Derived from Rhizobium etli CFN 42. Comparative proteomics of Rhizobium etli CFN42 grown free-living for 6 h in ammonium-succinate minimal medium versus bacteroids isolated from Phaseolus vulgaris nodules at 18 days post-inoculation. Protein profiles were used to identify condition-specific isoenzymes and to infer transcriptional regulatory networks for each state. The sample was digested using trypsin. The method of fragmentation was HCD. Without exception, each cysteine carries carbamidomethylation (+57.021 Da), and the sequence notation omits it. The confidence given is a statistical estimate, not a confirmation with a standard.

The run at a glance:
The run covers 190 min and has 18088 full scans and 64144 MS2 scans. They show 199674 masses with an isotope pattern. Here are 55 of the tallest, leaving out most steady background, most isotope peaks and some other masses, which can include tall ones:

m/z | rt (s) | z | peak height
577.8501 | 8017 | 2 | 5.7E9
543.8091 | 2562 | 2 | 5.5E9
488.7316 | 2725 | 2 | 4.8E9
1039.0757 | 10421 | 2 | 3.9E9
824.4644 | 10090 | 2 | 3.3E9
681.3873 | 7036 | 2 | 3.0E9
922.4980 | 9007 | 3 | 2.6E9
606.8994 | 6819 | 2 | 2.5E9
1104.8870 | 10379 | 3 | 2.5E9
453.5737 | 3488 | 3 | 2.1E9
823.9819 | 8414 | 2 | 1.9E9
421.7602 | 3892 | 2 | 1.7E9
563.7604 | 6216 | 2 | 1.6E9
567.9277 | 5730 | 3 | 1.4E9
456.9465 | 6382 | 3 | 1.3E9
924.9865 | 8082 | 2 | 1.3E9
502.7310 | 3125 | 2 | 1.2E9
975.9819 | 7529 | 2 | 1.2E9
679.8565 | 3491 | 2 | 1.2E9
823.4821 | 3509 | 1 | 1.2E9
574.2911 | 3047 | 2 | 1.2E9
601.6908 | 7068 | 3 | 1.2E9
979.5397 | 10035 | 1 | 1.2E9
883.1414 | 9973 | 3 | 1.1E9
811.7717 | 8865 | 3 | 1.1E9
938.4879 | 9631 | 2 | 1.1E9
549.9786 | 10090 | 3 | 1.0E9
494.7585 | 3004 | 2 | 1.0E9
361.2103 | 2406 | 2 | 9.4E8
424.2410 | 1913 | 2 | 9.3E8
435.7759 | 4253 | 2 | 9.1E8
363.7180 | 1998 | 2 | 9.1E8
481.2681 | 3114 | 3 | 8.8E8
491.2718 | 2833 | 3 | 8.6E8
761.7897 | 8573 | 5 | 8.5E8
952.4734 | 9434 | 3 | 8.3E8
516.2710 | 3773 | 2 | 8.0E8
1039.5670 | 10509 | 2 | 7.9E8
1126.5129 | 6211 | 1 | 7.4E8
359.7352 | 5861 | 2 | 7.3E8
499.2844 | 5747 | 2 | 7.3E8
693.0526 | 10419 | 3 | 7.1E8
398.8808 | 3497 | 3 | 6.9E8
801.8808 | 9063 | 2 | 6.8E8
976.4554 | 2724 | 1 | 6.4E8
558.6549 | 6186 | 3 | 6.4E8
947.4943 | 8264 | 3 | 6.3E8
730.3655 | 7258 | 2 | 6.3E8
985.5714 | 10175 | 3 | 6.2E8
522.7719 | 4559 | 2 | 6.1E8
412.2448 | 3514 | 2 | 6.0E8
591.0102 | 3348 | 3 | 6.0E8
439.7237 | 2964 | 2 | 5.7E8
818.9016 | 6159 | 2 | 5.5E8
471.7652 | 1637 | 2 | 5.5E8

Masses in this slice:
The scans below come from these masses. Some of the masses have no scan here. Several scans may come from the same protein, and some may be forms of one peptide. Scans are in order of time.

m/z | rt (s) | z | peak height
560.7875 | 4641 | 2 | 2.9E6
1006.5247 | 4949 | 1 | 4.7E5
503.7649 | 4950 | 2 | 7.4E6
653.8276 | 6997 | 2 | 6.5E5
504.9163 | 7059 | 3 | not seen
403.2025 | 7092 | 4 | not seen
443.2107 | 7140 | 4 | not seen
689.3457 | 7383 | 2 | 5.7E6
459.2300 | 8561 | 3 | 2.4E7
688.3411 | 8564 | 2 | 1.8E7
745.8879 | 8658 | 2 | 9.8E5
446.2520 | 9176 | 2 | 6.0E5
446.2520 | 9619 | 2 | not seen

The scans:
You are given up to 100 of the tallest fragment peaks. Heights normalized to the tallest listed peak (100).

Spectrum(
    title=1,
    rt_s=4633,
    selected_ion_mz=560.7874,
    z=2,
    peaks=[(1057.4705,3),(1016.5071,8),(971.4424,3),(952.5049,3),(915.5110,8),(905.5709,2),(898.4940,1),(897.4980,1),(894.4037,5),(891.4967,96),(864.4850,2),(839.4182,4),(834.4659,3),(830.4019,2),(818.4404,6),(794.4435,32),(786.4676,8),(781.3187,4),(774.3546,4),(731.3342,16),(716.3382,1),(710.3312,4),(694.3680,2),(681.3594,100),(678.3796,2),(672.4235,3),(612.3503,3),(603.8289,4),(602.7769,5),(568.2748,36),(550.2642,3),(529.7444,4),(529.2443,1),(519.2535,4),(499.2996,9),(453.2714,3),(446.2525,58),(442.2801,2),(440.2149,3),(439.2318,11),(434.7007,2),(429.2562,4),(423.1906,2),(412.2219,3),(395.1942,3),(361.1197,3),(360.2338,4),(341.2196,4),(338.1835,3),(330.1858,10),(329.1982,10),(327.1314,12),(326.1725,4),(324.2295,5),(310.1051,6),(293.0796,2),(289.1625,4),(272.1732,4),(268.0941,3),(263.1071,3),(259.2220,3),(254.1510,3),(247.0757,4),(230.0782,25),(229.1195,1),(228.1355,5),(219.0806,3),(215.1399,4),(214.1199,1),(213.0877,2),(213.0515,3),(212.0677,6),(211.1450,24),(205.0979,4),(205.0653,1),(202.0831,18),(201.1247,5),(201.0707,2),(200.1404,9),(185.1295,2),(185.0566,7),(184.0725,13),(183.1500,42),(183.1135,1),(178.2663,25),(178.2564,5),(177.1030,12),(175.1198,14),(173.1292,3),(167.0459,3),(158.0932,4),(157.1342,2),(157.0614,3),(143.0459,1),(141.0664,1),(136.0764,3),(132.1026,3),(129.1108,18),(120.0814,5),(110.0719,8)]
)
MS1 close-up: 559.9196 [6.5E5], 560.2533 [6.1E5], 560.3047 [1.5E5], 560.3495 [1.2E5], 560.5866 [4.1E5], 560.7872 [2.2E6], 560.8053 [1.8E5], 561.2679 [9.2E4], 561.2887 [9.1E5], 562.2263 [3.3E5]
Ions assigned: y5 681.3594 | y7 891.4967 | y7^2 446.2525 | PI-CO internal 183.1500 | y4 568.2748 | y6 794.4435 | b2 230.0782 | PI internal 211.1450 | a2 202.0831 | y1 175.1198 | b3 327.1314 | y3 439.2318 | b3-NH3 310.1051 | b2-H2O 212.0677 | PII internal 324.2295 | y1-NH3 158.0932 | DPI internal 326.1725 | y2 338.1835 | Y immonium 136.0764 | a4 412.2219 | b2-NH3 213.0515 | y4-H2O 550.2642 | b4 440.2149 | PIIE internal 453.2714 | b4-NH3 423.1906 | DP internal 213.0877
Peptide call: NDPIIETYR - 99%
Protein: Monophenol monooxygenase protein (RHE_PD00076, Q8KIL0)

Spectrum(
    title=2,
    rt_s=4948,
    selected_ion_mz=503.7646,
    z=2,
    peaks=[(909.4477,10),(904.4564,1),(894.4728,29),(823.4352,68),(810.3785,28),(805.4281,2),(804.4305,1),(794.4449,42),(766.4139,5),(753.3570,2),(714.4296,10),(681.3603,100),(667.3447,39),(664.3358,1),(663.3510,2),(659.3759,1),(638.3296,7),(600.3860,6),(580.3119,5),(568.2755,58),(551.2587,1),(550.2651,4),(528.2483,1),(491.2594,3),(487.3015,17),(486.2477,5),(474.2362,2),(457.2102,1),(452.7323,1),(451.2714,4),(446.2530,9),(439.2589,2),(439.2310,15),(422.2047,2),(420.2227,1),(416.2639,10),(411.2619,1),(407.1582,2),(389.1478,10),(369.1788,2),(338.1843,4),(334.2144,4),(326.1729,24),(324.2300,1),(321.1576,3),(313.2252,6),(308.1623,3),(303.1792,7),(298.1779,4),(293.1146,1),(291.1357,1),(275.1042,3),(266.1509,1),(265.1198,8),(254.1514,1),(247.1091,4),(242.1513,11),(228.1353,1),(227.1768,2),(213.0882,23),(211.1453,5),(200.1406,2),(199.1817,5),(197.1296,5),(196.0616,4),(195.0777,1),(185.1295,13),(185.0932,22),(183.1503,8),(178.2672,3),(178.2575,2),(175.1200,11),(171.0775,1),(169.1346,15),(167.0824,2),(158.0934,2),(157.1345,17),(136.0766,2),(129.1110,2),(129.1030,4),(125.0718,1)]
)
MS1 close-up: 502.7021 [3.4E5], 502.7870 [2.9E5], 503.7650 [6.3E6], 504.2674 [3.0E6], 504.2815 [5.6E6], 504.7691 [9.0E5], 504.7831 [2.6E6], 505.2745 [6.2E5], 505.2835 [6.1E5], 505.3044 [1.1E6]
Relative to scan 1, the neutral mass is about 114.05 Da lighter. Shared peaks include that scan's y1, y2, y3, y4, y5, y6 and y7^2. Shifted by that mass: scan 1's b3 to 213.0882 (b2 here), b4 to 326.1729 (b3 here).
Ions assigned: y5 681.3603 | y4 568.2755 | y6 794.4449 | b3 326.1729 | b2 213.0882 | a2 185.0932 | y3 439.2310 | y1 175.1200 | y7^2 446.2530 | PI-CO internal 183.1503 | TY internal 265.1198 | II-CO internal 199.1817 | PI internal 211.1453 | TY-H2O internal 247.1091 | y4-H2O 550.2651 | y2 338.1843 | a3 298.1779 | y2-NH3 321.1576 | b3-H2O 308.1623 | Y immonium 136.0766 | b4 439.2589 | II internal 227.1768 | y3-NH3 422.2047 | y1-NH3 158.0934 | y5-H2O 663.3510 | y5-NH3 664.3358 | b2-H2O 195.0777 | a4 411.2619 | PII internal 324.2300
Peptide call: DPIIETYR - 99%
Protein: Monophenol monooxygenase protein (RHE_PD00076, Q8KIL0)

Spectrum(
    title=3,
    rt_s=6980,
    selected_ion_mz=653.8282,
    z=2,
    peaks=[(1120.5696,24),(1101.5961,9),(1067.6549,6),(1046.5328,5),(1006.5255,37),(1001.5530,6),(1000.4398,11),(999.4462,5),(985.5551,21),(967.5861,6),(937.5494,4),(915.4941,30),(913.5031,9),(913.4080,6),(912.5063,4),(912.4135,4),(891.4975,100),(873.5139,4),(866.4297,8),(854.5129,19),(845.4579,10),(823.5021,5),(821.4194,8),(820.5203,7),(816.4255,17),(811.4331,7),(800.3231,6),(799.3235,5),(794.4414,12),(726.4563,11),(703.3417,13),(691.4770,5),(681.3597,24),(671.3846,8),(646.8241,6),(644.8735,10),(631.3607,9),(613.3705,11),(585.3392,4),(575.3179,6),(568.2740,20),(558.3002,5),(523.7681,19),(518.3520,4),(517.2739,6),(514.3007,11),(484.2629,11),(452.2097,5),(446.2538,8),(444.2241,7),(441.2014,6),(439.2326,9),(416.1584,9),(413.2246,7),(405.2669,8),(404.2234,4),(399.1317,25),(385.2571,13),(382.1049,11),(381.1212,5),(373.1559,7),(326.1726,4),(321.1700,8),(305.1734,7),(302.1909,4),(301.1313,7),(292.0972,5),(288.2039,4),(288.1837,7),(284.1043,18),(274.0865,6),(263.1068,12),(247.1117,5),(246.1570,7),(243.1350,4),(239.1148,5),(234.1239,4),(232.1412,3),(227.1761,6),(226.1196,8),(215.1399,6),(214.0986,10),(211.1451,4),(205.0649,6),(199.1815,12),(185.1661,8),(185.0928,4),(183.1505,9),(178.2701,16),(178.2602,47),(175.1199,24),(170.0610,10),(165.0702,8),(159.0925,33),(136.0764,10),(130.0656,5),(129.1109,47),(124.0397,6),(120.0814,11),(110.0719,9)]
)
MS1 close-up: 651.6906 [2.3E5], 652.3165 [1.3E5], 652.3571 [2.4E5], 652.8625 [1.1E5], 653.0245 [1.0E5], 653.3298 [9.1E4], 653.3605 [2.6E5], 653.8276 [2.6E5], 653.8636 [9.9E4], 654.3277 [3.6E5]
Against scan 1, the neutral mass is about 186.08 Da heavier. Shared peaks include that scan's y1, y3, y4, y5, y6, y7 and y7^2. Shifted by that mass: scan 1's b2 to 416.1584 (b3 here).
Ions assigned: y7 891.4975 | y8 1006.5255 | W immonium 159.0925 | b3-NH3 399.1317 | y1 175.1199 | y5 681.3597 | y9 1120.5696 | y4 568.2740 | b2-NH3 284.1043 | y6 794.4414 | Y immonium 136.0764 | y3 439.2326 | b3 416.1584 | y7^2 446.2538 | b2 301.1313 | DPI internal 326.1726
Peptide call: WNDPIIETYR - 99%
Protein: Monophenol monooxygenase protein (RHE_PD00076, Q8KIL0)

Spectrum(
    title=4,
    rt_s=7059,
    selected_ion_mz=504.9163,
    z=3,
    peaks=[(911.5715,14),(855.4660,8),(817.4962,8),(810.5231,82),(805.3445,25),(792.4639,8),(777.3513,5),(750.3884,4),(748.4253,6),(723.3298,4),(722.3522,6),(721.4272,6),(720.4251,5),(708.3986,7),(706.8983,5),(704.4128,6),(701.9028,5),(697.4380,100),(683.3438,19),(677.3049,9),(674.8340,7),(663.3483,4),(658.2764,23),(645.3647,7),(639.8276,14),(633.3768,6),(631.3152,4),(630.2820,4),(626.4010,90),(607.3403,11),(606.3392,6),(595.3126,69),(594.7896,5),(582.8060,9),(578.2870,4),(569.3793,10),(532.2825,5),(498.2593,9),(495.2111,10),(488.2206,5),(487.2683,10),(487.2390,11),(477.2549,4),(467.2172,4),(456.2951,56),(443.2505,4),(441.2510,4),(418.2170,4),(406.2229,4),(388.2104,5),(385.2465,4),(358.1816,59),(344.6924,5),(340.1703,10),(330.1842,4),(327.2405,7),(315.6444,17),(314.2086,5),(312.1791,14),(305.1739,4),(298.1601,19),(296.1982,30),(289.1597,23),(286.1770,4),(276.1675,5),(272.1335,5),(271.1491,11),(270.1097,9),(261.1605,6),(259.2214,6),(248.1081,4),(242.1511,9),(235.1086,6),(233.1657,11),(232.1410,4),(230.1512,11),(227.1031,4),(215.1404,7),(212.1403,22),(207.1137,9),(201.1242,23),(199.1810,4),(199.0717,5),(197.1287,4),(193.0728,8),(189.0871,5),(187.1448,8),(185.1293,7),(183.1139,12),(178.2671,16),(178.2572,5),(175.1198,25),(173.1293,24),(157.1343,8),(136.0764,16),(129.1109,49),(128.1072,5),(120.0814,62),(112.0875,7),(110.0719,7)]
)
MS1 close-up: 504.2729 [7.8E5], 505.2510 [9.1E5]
Ions assigned: y4 595.3126 | F immonium 120.0814 | y1 175.1198 | b6 805.3445 | b5 658.2764 | y4^2 298.1601 | Y immonium 136.0764 | y2 312.1791 | b4 495.2111 | y3 498.2593 | y6 855.4660 | H immonium 110.0719 | y5 708.3986 | R-NH3 immonium 112.0875 | a6 777.3513 | a5 630.2820 | y4-NH3 578.2870 | b4^2 248.1081 | a4 467.2172
Peptide call: HGNWYFLPWHR - 99%
Protein: Monophenol monooxygenase protein (RHE_PD00076, Q8KIL0)

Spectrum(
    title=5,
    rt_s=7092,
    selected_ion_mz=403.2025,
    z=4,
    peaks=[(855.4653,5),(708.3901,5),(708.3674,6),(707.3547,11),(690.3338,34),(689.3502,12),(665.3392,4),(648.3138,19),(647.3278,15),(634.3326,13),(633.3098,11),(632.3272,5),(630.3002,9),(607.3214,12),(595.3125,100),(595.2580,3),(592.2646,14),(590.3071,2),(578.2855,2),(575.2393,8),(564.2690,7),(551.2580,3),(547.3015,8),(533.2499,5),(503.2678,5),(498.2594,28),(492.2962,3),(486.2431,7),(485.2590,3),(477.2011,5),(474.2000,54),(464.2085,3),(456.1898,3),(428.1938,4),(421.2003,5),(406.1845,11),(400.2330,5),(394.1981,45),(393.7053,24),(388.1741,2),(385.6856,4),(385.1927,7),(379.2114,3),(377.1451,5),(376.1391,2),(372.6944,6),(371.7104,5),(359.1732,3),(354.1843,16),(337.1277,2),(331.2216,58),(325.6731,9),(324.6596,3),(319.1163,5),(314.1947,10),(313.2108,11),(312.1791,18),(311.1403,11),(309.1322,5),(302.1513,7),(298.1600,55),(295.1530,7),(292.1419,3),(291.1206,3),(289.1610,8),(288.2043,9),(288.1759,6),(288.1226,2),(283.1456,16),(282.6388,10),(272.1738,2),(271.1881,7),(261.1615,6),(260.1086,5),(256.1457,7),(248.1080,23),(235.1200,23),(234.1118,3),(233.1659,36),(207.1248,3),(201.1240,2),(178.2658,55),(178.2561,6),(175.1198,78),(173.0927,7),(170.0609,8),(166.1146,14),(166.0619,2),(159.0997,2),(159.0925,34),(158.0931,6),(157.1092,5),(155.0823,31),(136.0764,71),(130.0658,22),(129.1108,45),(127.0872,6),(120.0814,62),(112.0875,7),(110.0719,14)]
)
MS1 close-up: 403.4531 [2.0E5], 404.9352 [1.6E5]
Compared with scan 4, the neutral mass is about 97.05 Da heavier. The peaks in common include scan 4's y1, y2, y3, y4, y4^2, y5 and y6. Shifted by that mass: that scan's b4 to 592.2646 (b5 here).
Ions assigned: y4 595.3125 | y1 175.1198 | Y immonium 136.0764 | F immonium 120.0814 | y4^2 298.1600 | W immonium 159.0925 | y3 498.2594 | b2 235.1200 | y2 312.1791 | b5 592.2646 | H immonium 110.0719 | b4 406.1845 | b5-NH3 575.2393 | a5 564.2690 | R-NH3 immonium 112.0875 | y2-NH3 295.1530 | y1-NH3 158.0931 | y5 708.3901 | y1-H2O 157.1092 | y6 855.4653 | HGN internal 309.1322 | PWH internal 421.2003 | b3 292.1419 | a2 207.1248 | b4-H2O 388.1741 | y4-NH3 578.2855 | b5-NH3^2 288.1226
Peptide call: PHGNWYFLPWHR - 99%
Protein: Monophenol monooxygenase protein (RHE_PD00076, Q8KIL0)

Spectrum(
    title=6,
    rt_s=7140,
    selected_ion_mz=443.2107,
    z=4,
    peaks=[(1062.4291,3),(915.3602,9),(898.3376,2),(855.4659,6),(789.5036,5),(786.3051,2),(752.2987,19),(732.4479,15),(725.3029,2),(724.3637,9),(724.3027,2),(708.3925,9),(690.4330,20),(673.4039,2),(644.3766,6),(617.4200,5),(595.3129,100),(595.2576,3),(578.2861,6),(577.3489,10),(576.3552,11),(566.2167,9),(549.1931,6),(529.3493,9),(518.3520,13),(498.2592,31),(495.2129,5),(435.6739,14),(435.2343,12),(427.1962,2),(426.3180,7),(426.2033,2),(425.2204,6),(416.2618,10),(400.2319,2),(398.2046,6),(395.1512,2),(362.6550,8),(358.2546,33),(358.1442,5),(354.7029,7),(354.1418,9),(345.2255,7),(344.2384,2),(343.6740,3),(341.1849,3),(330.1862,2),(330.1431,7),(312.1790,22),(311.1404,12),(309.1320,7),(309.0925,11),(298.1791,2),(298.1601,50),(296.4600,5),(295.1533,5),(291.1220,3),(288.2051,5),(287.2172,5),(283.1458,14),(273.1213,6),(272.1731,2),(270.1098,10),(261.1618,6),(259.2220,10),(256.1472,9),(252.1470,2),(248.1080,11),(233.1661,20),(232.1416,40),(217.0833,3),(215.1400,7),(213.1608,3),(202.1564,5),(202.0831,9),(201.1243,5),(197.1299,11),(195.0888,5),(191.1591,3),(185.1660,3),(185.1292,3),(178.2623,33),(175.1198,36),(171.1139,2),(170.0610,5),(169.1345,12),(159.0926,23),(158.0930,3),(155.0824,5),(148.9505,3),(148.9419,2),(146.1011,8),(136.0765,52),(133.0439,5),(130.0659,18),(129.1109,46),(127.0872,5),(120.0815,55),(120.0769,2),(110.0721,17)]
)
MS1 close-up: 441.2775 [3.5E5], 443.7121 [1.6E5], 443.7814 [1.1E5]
Relative to scan 5, this peptide measures about 160.03 Da heavier. Shared peaks include scan 5's y1, y2, y3, y4, y4^2, y5 and y6. Moved by the same mass: scan 5's b2 to 395.1512 (b3 here), b4 to 566.2167 (b5 here), b5 to 752.2987 (b6 here).
Ions assigned: y4 595.3129 | F immonium 120.0815 | Y immonium 136.0765 | y4^2 298.1601 | y1 175.1198 | y3 498.2592 | W immonium 159.0926 | y2 312.1790 | FL-CO internal 233.1661 | b6 752.2987 | H immonium 110.0721 | YF-CO internal 283.1458 | YF internal 311.1404 | b7 915.3602 | y5 708.3925 | b5 566.2167 | y5^2 354.7029 | HGN internal 309.1320 | FL internal 261.1618 | y6 855.4659 | b5-NH3 549.1931 | y4-NH3 578.2861 | y2-NH3 295.1533 | HGNW internal 495.2129 | a1 133.0439 | HG internal 195.0888 | y1-NH3 158.0930 | b8 1062.4291 | b7-NH3 898.3376 | b3 395.1512 | a6 724.3027
Peptide call: CPHGNWYFLPWHR - 99%
Protein: Monophenol monooxygenase protein (RHE_PD00076, Q8KIL0)

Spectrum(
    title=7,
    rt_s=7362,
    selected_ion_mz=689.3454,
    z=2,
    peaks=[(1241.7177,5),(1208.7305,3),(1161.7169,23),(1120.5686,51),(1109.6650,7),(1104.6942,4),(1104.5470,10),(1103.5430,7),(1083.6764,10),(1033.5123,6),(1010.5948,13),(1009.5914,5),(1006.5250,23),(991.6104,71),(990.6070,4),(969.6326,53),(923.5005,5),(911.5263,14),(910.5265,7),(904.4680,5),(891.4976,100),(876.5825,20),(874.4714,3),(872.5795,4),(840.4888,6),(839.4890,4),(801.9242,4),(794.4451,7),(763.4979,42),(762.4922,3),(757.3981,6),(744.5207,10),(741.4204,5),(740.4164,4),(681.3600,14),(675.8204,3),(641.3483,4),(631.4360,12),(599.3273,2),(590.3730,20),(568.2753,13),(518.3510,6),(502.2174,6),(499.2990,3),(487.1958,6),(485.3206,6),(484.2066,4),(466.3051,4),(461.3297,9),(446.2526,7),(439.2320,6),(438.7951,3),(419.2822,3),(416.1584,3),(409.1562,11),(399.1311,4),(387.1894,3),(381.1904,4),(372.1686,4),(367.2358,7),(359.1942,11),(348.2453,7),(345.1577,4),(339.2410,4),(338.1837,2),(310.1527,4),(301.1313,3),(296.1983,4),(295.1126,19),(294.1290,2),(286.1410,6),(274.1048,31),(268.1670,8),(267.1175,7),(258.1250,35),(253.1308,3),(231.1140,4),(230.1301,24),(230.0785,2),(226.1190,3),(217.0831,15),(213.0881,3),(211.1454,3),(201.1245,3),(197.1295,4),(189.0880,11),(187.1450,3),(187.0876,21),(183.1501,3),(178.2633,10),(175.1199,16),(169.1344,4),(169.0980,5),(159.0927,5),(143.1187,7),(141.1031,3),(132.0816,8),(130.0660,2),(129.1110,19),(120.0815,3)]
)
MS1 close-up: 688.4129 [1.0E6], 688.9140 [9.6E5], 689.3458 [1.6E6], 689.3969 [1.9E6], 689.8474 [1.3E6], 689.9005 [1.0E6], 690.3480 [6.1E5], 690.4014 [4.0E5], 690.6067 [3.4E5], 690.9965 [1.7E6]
Against scan 3, the neutral mass is about 71.03 Da heavier. Shared peaks include that scan's y3, y4, y5, y6, y7, y7^2, y8 and y9. Moved by the same mass: that scan's b2 to 372.1686 (b3 here), b3 to 487.1958 (b4 here).
Ions assigned: y7 891.4976 | y9 1120.5686 | b2 258.1250 | a2 230.1301 | y8 1006.5250 | y1 175.1199 | y5 681.3600 | y4 568.2753 | y7^2 446.2526 | y6 794.4451 | y9-NH3 1103.5430 | y3 439.2320 | b4 487.1958 | W immonium 159.0927 | b3 372.1686 | y7-NH3 874.4714 | WND internal 416.1584 | y2 338.1837
Peptide call: AWNDPIIETYR - 99%
Protein: Monophenol monooxygenase protein (RHE_PD00076, Q8KIL0)

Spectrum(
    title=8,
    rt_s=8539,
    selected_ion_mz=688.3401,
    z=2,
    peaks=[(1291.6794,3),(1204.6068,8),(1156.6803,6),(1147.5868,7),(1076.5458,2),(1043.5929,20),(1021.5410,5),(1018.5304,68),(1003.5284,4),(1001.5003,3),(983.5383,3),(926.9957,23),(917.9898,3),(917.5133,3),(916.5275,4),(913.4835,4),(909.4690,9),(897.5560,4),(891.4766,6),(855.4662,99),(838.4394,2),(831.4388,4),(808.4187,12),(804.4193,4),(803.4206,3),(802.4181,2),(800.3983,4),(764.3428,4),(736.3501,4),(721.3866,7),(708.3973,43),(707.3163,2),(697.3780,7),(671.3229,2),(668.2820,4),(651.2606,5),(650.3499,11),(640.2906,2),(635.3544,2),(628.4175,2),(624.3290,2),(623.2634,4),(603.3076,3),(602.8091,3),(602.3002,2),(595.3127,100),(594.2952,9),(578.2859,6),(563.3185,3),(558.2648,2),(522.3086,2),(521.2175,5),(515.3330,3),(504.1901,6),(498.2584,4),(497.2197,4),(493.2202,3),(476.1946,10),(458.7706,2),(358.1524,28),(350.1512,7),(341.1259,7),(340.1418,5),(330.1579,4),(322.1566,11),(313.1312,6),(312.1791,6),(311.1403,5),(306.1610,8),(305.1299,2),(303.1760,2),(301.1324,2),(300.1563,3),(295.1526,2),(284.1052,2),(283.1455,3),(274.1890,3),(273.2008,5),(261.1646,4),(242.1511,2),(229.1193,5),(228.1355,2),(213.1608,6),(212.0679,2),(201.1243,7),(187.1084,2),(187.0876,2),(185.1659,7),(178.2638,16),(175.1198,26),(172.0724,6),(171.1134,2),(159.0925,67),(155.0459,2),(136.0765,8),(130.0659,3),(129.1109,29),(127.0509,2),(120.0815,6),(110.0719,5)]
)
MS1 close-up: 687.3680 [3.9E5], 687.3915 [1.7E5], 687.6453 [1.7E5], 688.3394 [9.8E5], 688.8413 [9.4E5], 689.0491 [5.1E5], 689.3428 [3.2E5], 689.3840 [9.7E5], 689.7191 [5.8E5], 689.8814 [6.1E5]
Compared with scan 4, this peptide measures about 137.06 Da lighter. Recurring here: scan 4's y1, y2, y3, y4, y5 and y6. Moved by the same mass: scan 4's b4 to 358.1524 (b3 here), b5 to 521.2175 (b4 here), b6 to 668.2820 (b5 here).
Ions assigned: y4 595.3127 | y6 855.4662 | y7 1018.5304 | W immonium 159.0925 | y5 708.3973 | b3 358.1524 | y1 175.1198 | WY-CO internal 322.1566 | y8-NH3^2 594.2952 | y8 1204.6068 | Y immonium 136.0765 | b3-NH3 341.1259 | WY internal 350.1512 | b4-NH3 504.1901 | F immonium 120.0815 | y4-NH3 578.2859 | y2 312.1791 | b2 172.0724 | b5-NH3 651.2606 | b3-H2O 340.1418 | H immonium 110.0719 | YF internal 311.1403 | b4 521.2175 | WYF internal 497.2197 | y3 498.2584 | b5 668.2820 | b6-NH3 764.3428 | a3 330.1579 | y8^2 M+1 603.3076 | a4 493.2202 | y7-NH3 1001.5003 | y8^2 602.8091 | YF-CO internal 283.1455 | y2-NH3 295.1526 | a5 640.2906 | NW internal 301.1324 | y6-NH3 838.4394 | b2-NH3 155.0459
Peptide call: GNWYFLPWHR - 99%
Protein: Monophenol monooxygenase protein (RHE_PD00076, Q8KIL0)

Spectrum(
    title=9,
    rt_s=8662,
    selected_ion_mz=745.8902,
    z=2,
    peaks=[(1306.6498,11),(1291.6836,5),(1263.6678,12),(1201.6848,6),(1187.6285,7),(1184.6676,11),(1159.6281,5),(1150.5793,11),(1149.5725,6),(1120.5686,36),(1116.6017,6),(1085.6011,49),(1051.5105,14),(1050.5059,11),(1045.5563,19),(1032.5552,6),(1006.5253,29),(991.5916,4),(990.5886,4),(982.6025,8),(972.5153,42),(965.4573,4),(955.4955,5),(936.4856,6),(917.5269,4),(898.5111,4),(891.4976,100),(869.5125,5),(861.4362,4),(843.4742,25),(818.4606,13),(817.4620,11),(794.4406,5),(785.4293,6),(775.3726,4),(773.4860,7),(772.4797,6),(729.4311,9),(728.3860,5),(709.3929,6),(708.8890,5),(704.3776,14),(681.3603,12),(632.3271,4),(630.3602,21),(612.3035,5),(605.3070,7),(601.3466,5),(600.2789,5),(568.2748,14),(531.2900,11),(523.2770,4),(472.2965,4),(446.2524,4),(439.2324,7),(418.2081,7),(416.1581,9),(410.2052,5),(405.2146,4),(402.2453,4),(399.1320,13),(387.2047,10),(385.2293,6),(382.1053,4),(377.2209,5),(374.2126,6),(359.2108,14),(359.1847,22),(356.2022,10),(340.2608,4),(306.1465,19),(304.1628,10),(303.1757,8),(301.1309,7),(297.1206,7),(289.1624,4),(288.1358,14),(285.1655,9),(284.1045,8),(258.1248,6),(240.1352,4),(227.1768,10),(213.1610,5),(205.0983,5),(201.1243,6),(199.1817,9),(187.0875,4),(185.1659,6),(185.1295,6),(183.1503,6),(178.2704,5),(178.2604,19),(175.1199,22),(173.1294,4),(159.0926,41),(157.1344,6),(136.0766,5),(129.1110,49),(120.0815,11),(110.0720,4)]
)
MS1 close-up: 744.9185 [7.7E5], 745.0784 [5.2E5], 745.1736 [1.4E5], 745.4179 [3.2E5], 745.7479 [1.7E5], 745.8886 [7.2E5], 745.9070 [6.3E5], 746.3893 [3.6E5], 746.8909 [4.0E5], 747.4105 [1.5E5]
Relative to scan 7, this peptide measures about 113.09 Da heavier. The peaks in common include scan 7's y3, y4, y5, y6, y7, y7^2, y8 and y9. Shifted by that mass: that scan's b4 to 600.2789 (b5 here).
Ions assigned: y7 891.4976 | W immonium 159.0926 | y9 1120.5686 | y8 1006.5253 | y1 175.1199 | y4 568.2748 | y5 681.3603 | y10 1306.6498 | WND internal 416.1581 | y3 439.2324 | a2 157.1344 | b2 185.1295 | y6 794.4406 | Y immonium 136.0766 | b5 600.2789 | y7^2 446.2524
Peptide call: LAWNDPIIETYR - 99%
Protein: Monophenol monooxygenase protein (RHE_PD00076, Q8KIL0)

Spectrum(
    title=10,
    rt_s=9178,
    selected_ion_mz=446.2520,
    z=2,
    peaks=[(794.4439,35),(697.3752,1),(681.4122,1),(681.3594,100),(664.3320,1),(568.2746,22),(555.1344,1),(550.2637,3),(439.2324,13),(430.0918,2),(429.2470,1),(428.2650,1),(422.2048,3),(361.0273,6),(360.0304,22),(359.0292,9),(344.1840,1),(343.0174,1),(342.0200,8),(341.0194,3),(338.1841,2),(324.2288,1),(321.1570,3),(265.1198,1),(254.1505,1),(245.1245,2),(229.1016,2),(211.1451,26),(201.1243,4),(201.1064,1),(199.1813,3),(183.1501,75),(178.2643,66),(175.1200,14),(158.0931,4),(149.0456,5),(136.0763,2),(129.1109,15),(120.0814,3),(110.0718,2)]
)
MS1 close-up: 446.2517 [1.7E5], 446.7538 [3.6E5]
Relative to scan 2, this peptide measures about 115.03 Da lighter. Recurring here: that scan's y1, y2, y3, y4, y5 and y6. Shifted by that mass: scan 2's b3 to 211.1451 (b2 here), b4 to 324.2288 (b3 here).
Ions assigned: y5 681.3594 | a2 183.1501 | y6 794.4439 | b2 211.1451 | y4 568.2746 | y1 175.1200 | y3 439.2324 | y1-NH3 158.0931 | y4-H2O 550.2637 | y2-NH3 321.1570 | y3-NH3 422.2048 | Y immonium 136.0763 | y2 338.1841 | y5-NH3 664.3320 | IET internal 344.1840 | b3 324.2288 | TY internal 265.1198
Peptide call: PIIETYR - 99%
Protein: Monophenol monooxygenase protein (RHE_PD00076, Q8KIL0)

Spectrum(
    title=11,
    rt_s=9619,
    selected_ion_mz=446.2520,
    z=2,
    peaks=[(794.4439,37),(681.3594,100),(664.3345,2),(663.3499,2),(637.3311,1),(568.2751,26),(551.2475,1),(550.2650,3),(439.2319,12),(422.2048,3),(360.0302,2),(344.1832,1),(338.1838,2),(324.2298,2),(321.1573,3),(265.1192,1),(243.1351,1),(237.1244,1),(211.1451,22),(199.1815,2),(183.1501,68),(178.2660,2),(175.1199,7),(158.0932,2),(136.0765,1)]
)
Same precursor as scan 10, but 7 min later. Recurring here: that scan's b2, b3, y1, y2, y3, y4, y5 and y6.
Ions assigned: y5 681.3594 | a2 183.1501 | y6 794.4439 | y4 568.2751 | b2 211.1451 | y3 439.2319 | y1 175.1199 | y2-NH3 321.1573 | y3-NH3 422.2048 | y4-H2O 550.2650 | b3 324.2298 | y5-NH3 664.3345 | y5-H2O 663.3499 | y2 338.1838 | y1-NH3 158.0932 | TY internal 265.1192 | IET internal 344.1832 | IE internal 243.1351 | y4-NH3 551.2475 | Y immonium 136.0765 | TY-CO internal 237.1244
Peptide call: PIIETYR - 99%
Protein: Monophenol monooxygenase protein (RHE_PD00076, Q8KIL0)

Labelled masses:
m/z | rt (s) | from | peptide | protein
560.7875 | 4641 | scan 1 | NDPIIETYR | Monophenol monooxygenase protein (Q8KIL0)
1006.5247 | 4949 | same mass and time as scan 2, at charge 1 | DPIIETYR | Monophenol monooxygenase protein (Q8KIL0)
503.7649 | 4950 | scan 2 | DPIIETYR | Monophenol monooxygenase protein (Q8KIL0)
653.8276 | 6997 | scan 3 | WNDPIIETYR | Monophenol monooxygenase protein (Q8KIL0)
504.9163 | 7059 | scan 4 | HGNWYFLPWHR | Monophenol monooxygenase protein (Q8KIL0)
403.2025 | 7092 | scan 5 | PHGNWYFLPWHR | Monophenol monooxygenase protein (Q8KIL0)
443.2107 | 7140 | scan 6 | CPHGNWYFLPWHR | Monophenol monooxygenase protein (Q8KIL0)
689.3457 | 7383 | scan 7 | AWNDPIIETYR | Monophenol monooxygenase protein (Q8KIL0)
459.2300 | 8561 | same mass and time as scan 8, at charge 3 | GNWYFLPWHR | Monophenol monooxygenase protein (Q8KIL0)
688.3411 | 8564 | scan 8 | GNWYFLPWHR | Monophenol monooxygenase protein (Q8KIL0)
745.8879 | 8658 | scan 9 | LAWNDPIIETYR | Monophenol monooxygenase protein (Q8KIL0)
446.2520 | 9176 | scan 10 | PIIETYR | Monophenol monooxygenase protein (Q8KIL0)
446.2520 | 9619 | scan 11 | PIIETYR | Monophenol monooxygenase protein (Q8KIL0)

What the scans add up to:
- Scans 1, 2, 3, 4, 5, 6, 7, 8, 9, 10 and 11: 10 peptides of Monophenol monooxygenase protein (RHE_PD00076, Q8KIL0). These scans cover residues 151-162 and 195-207 of its 609 residues.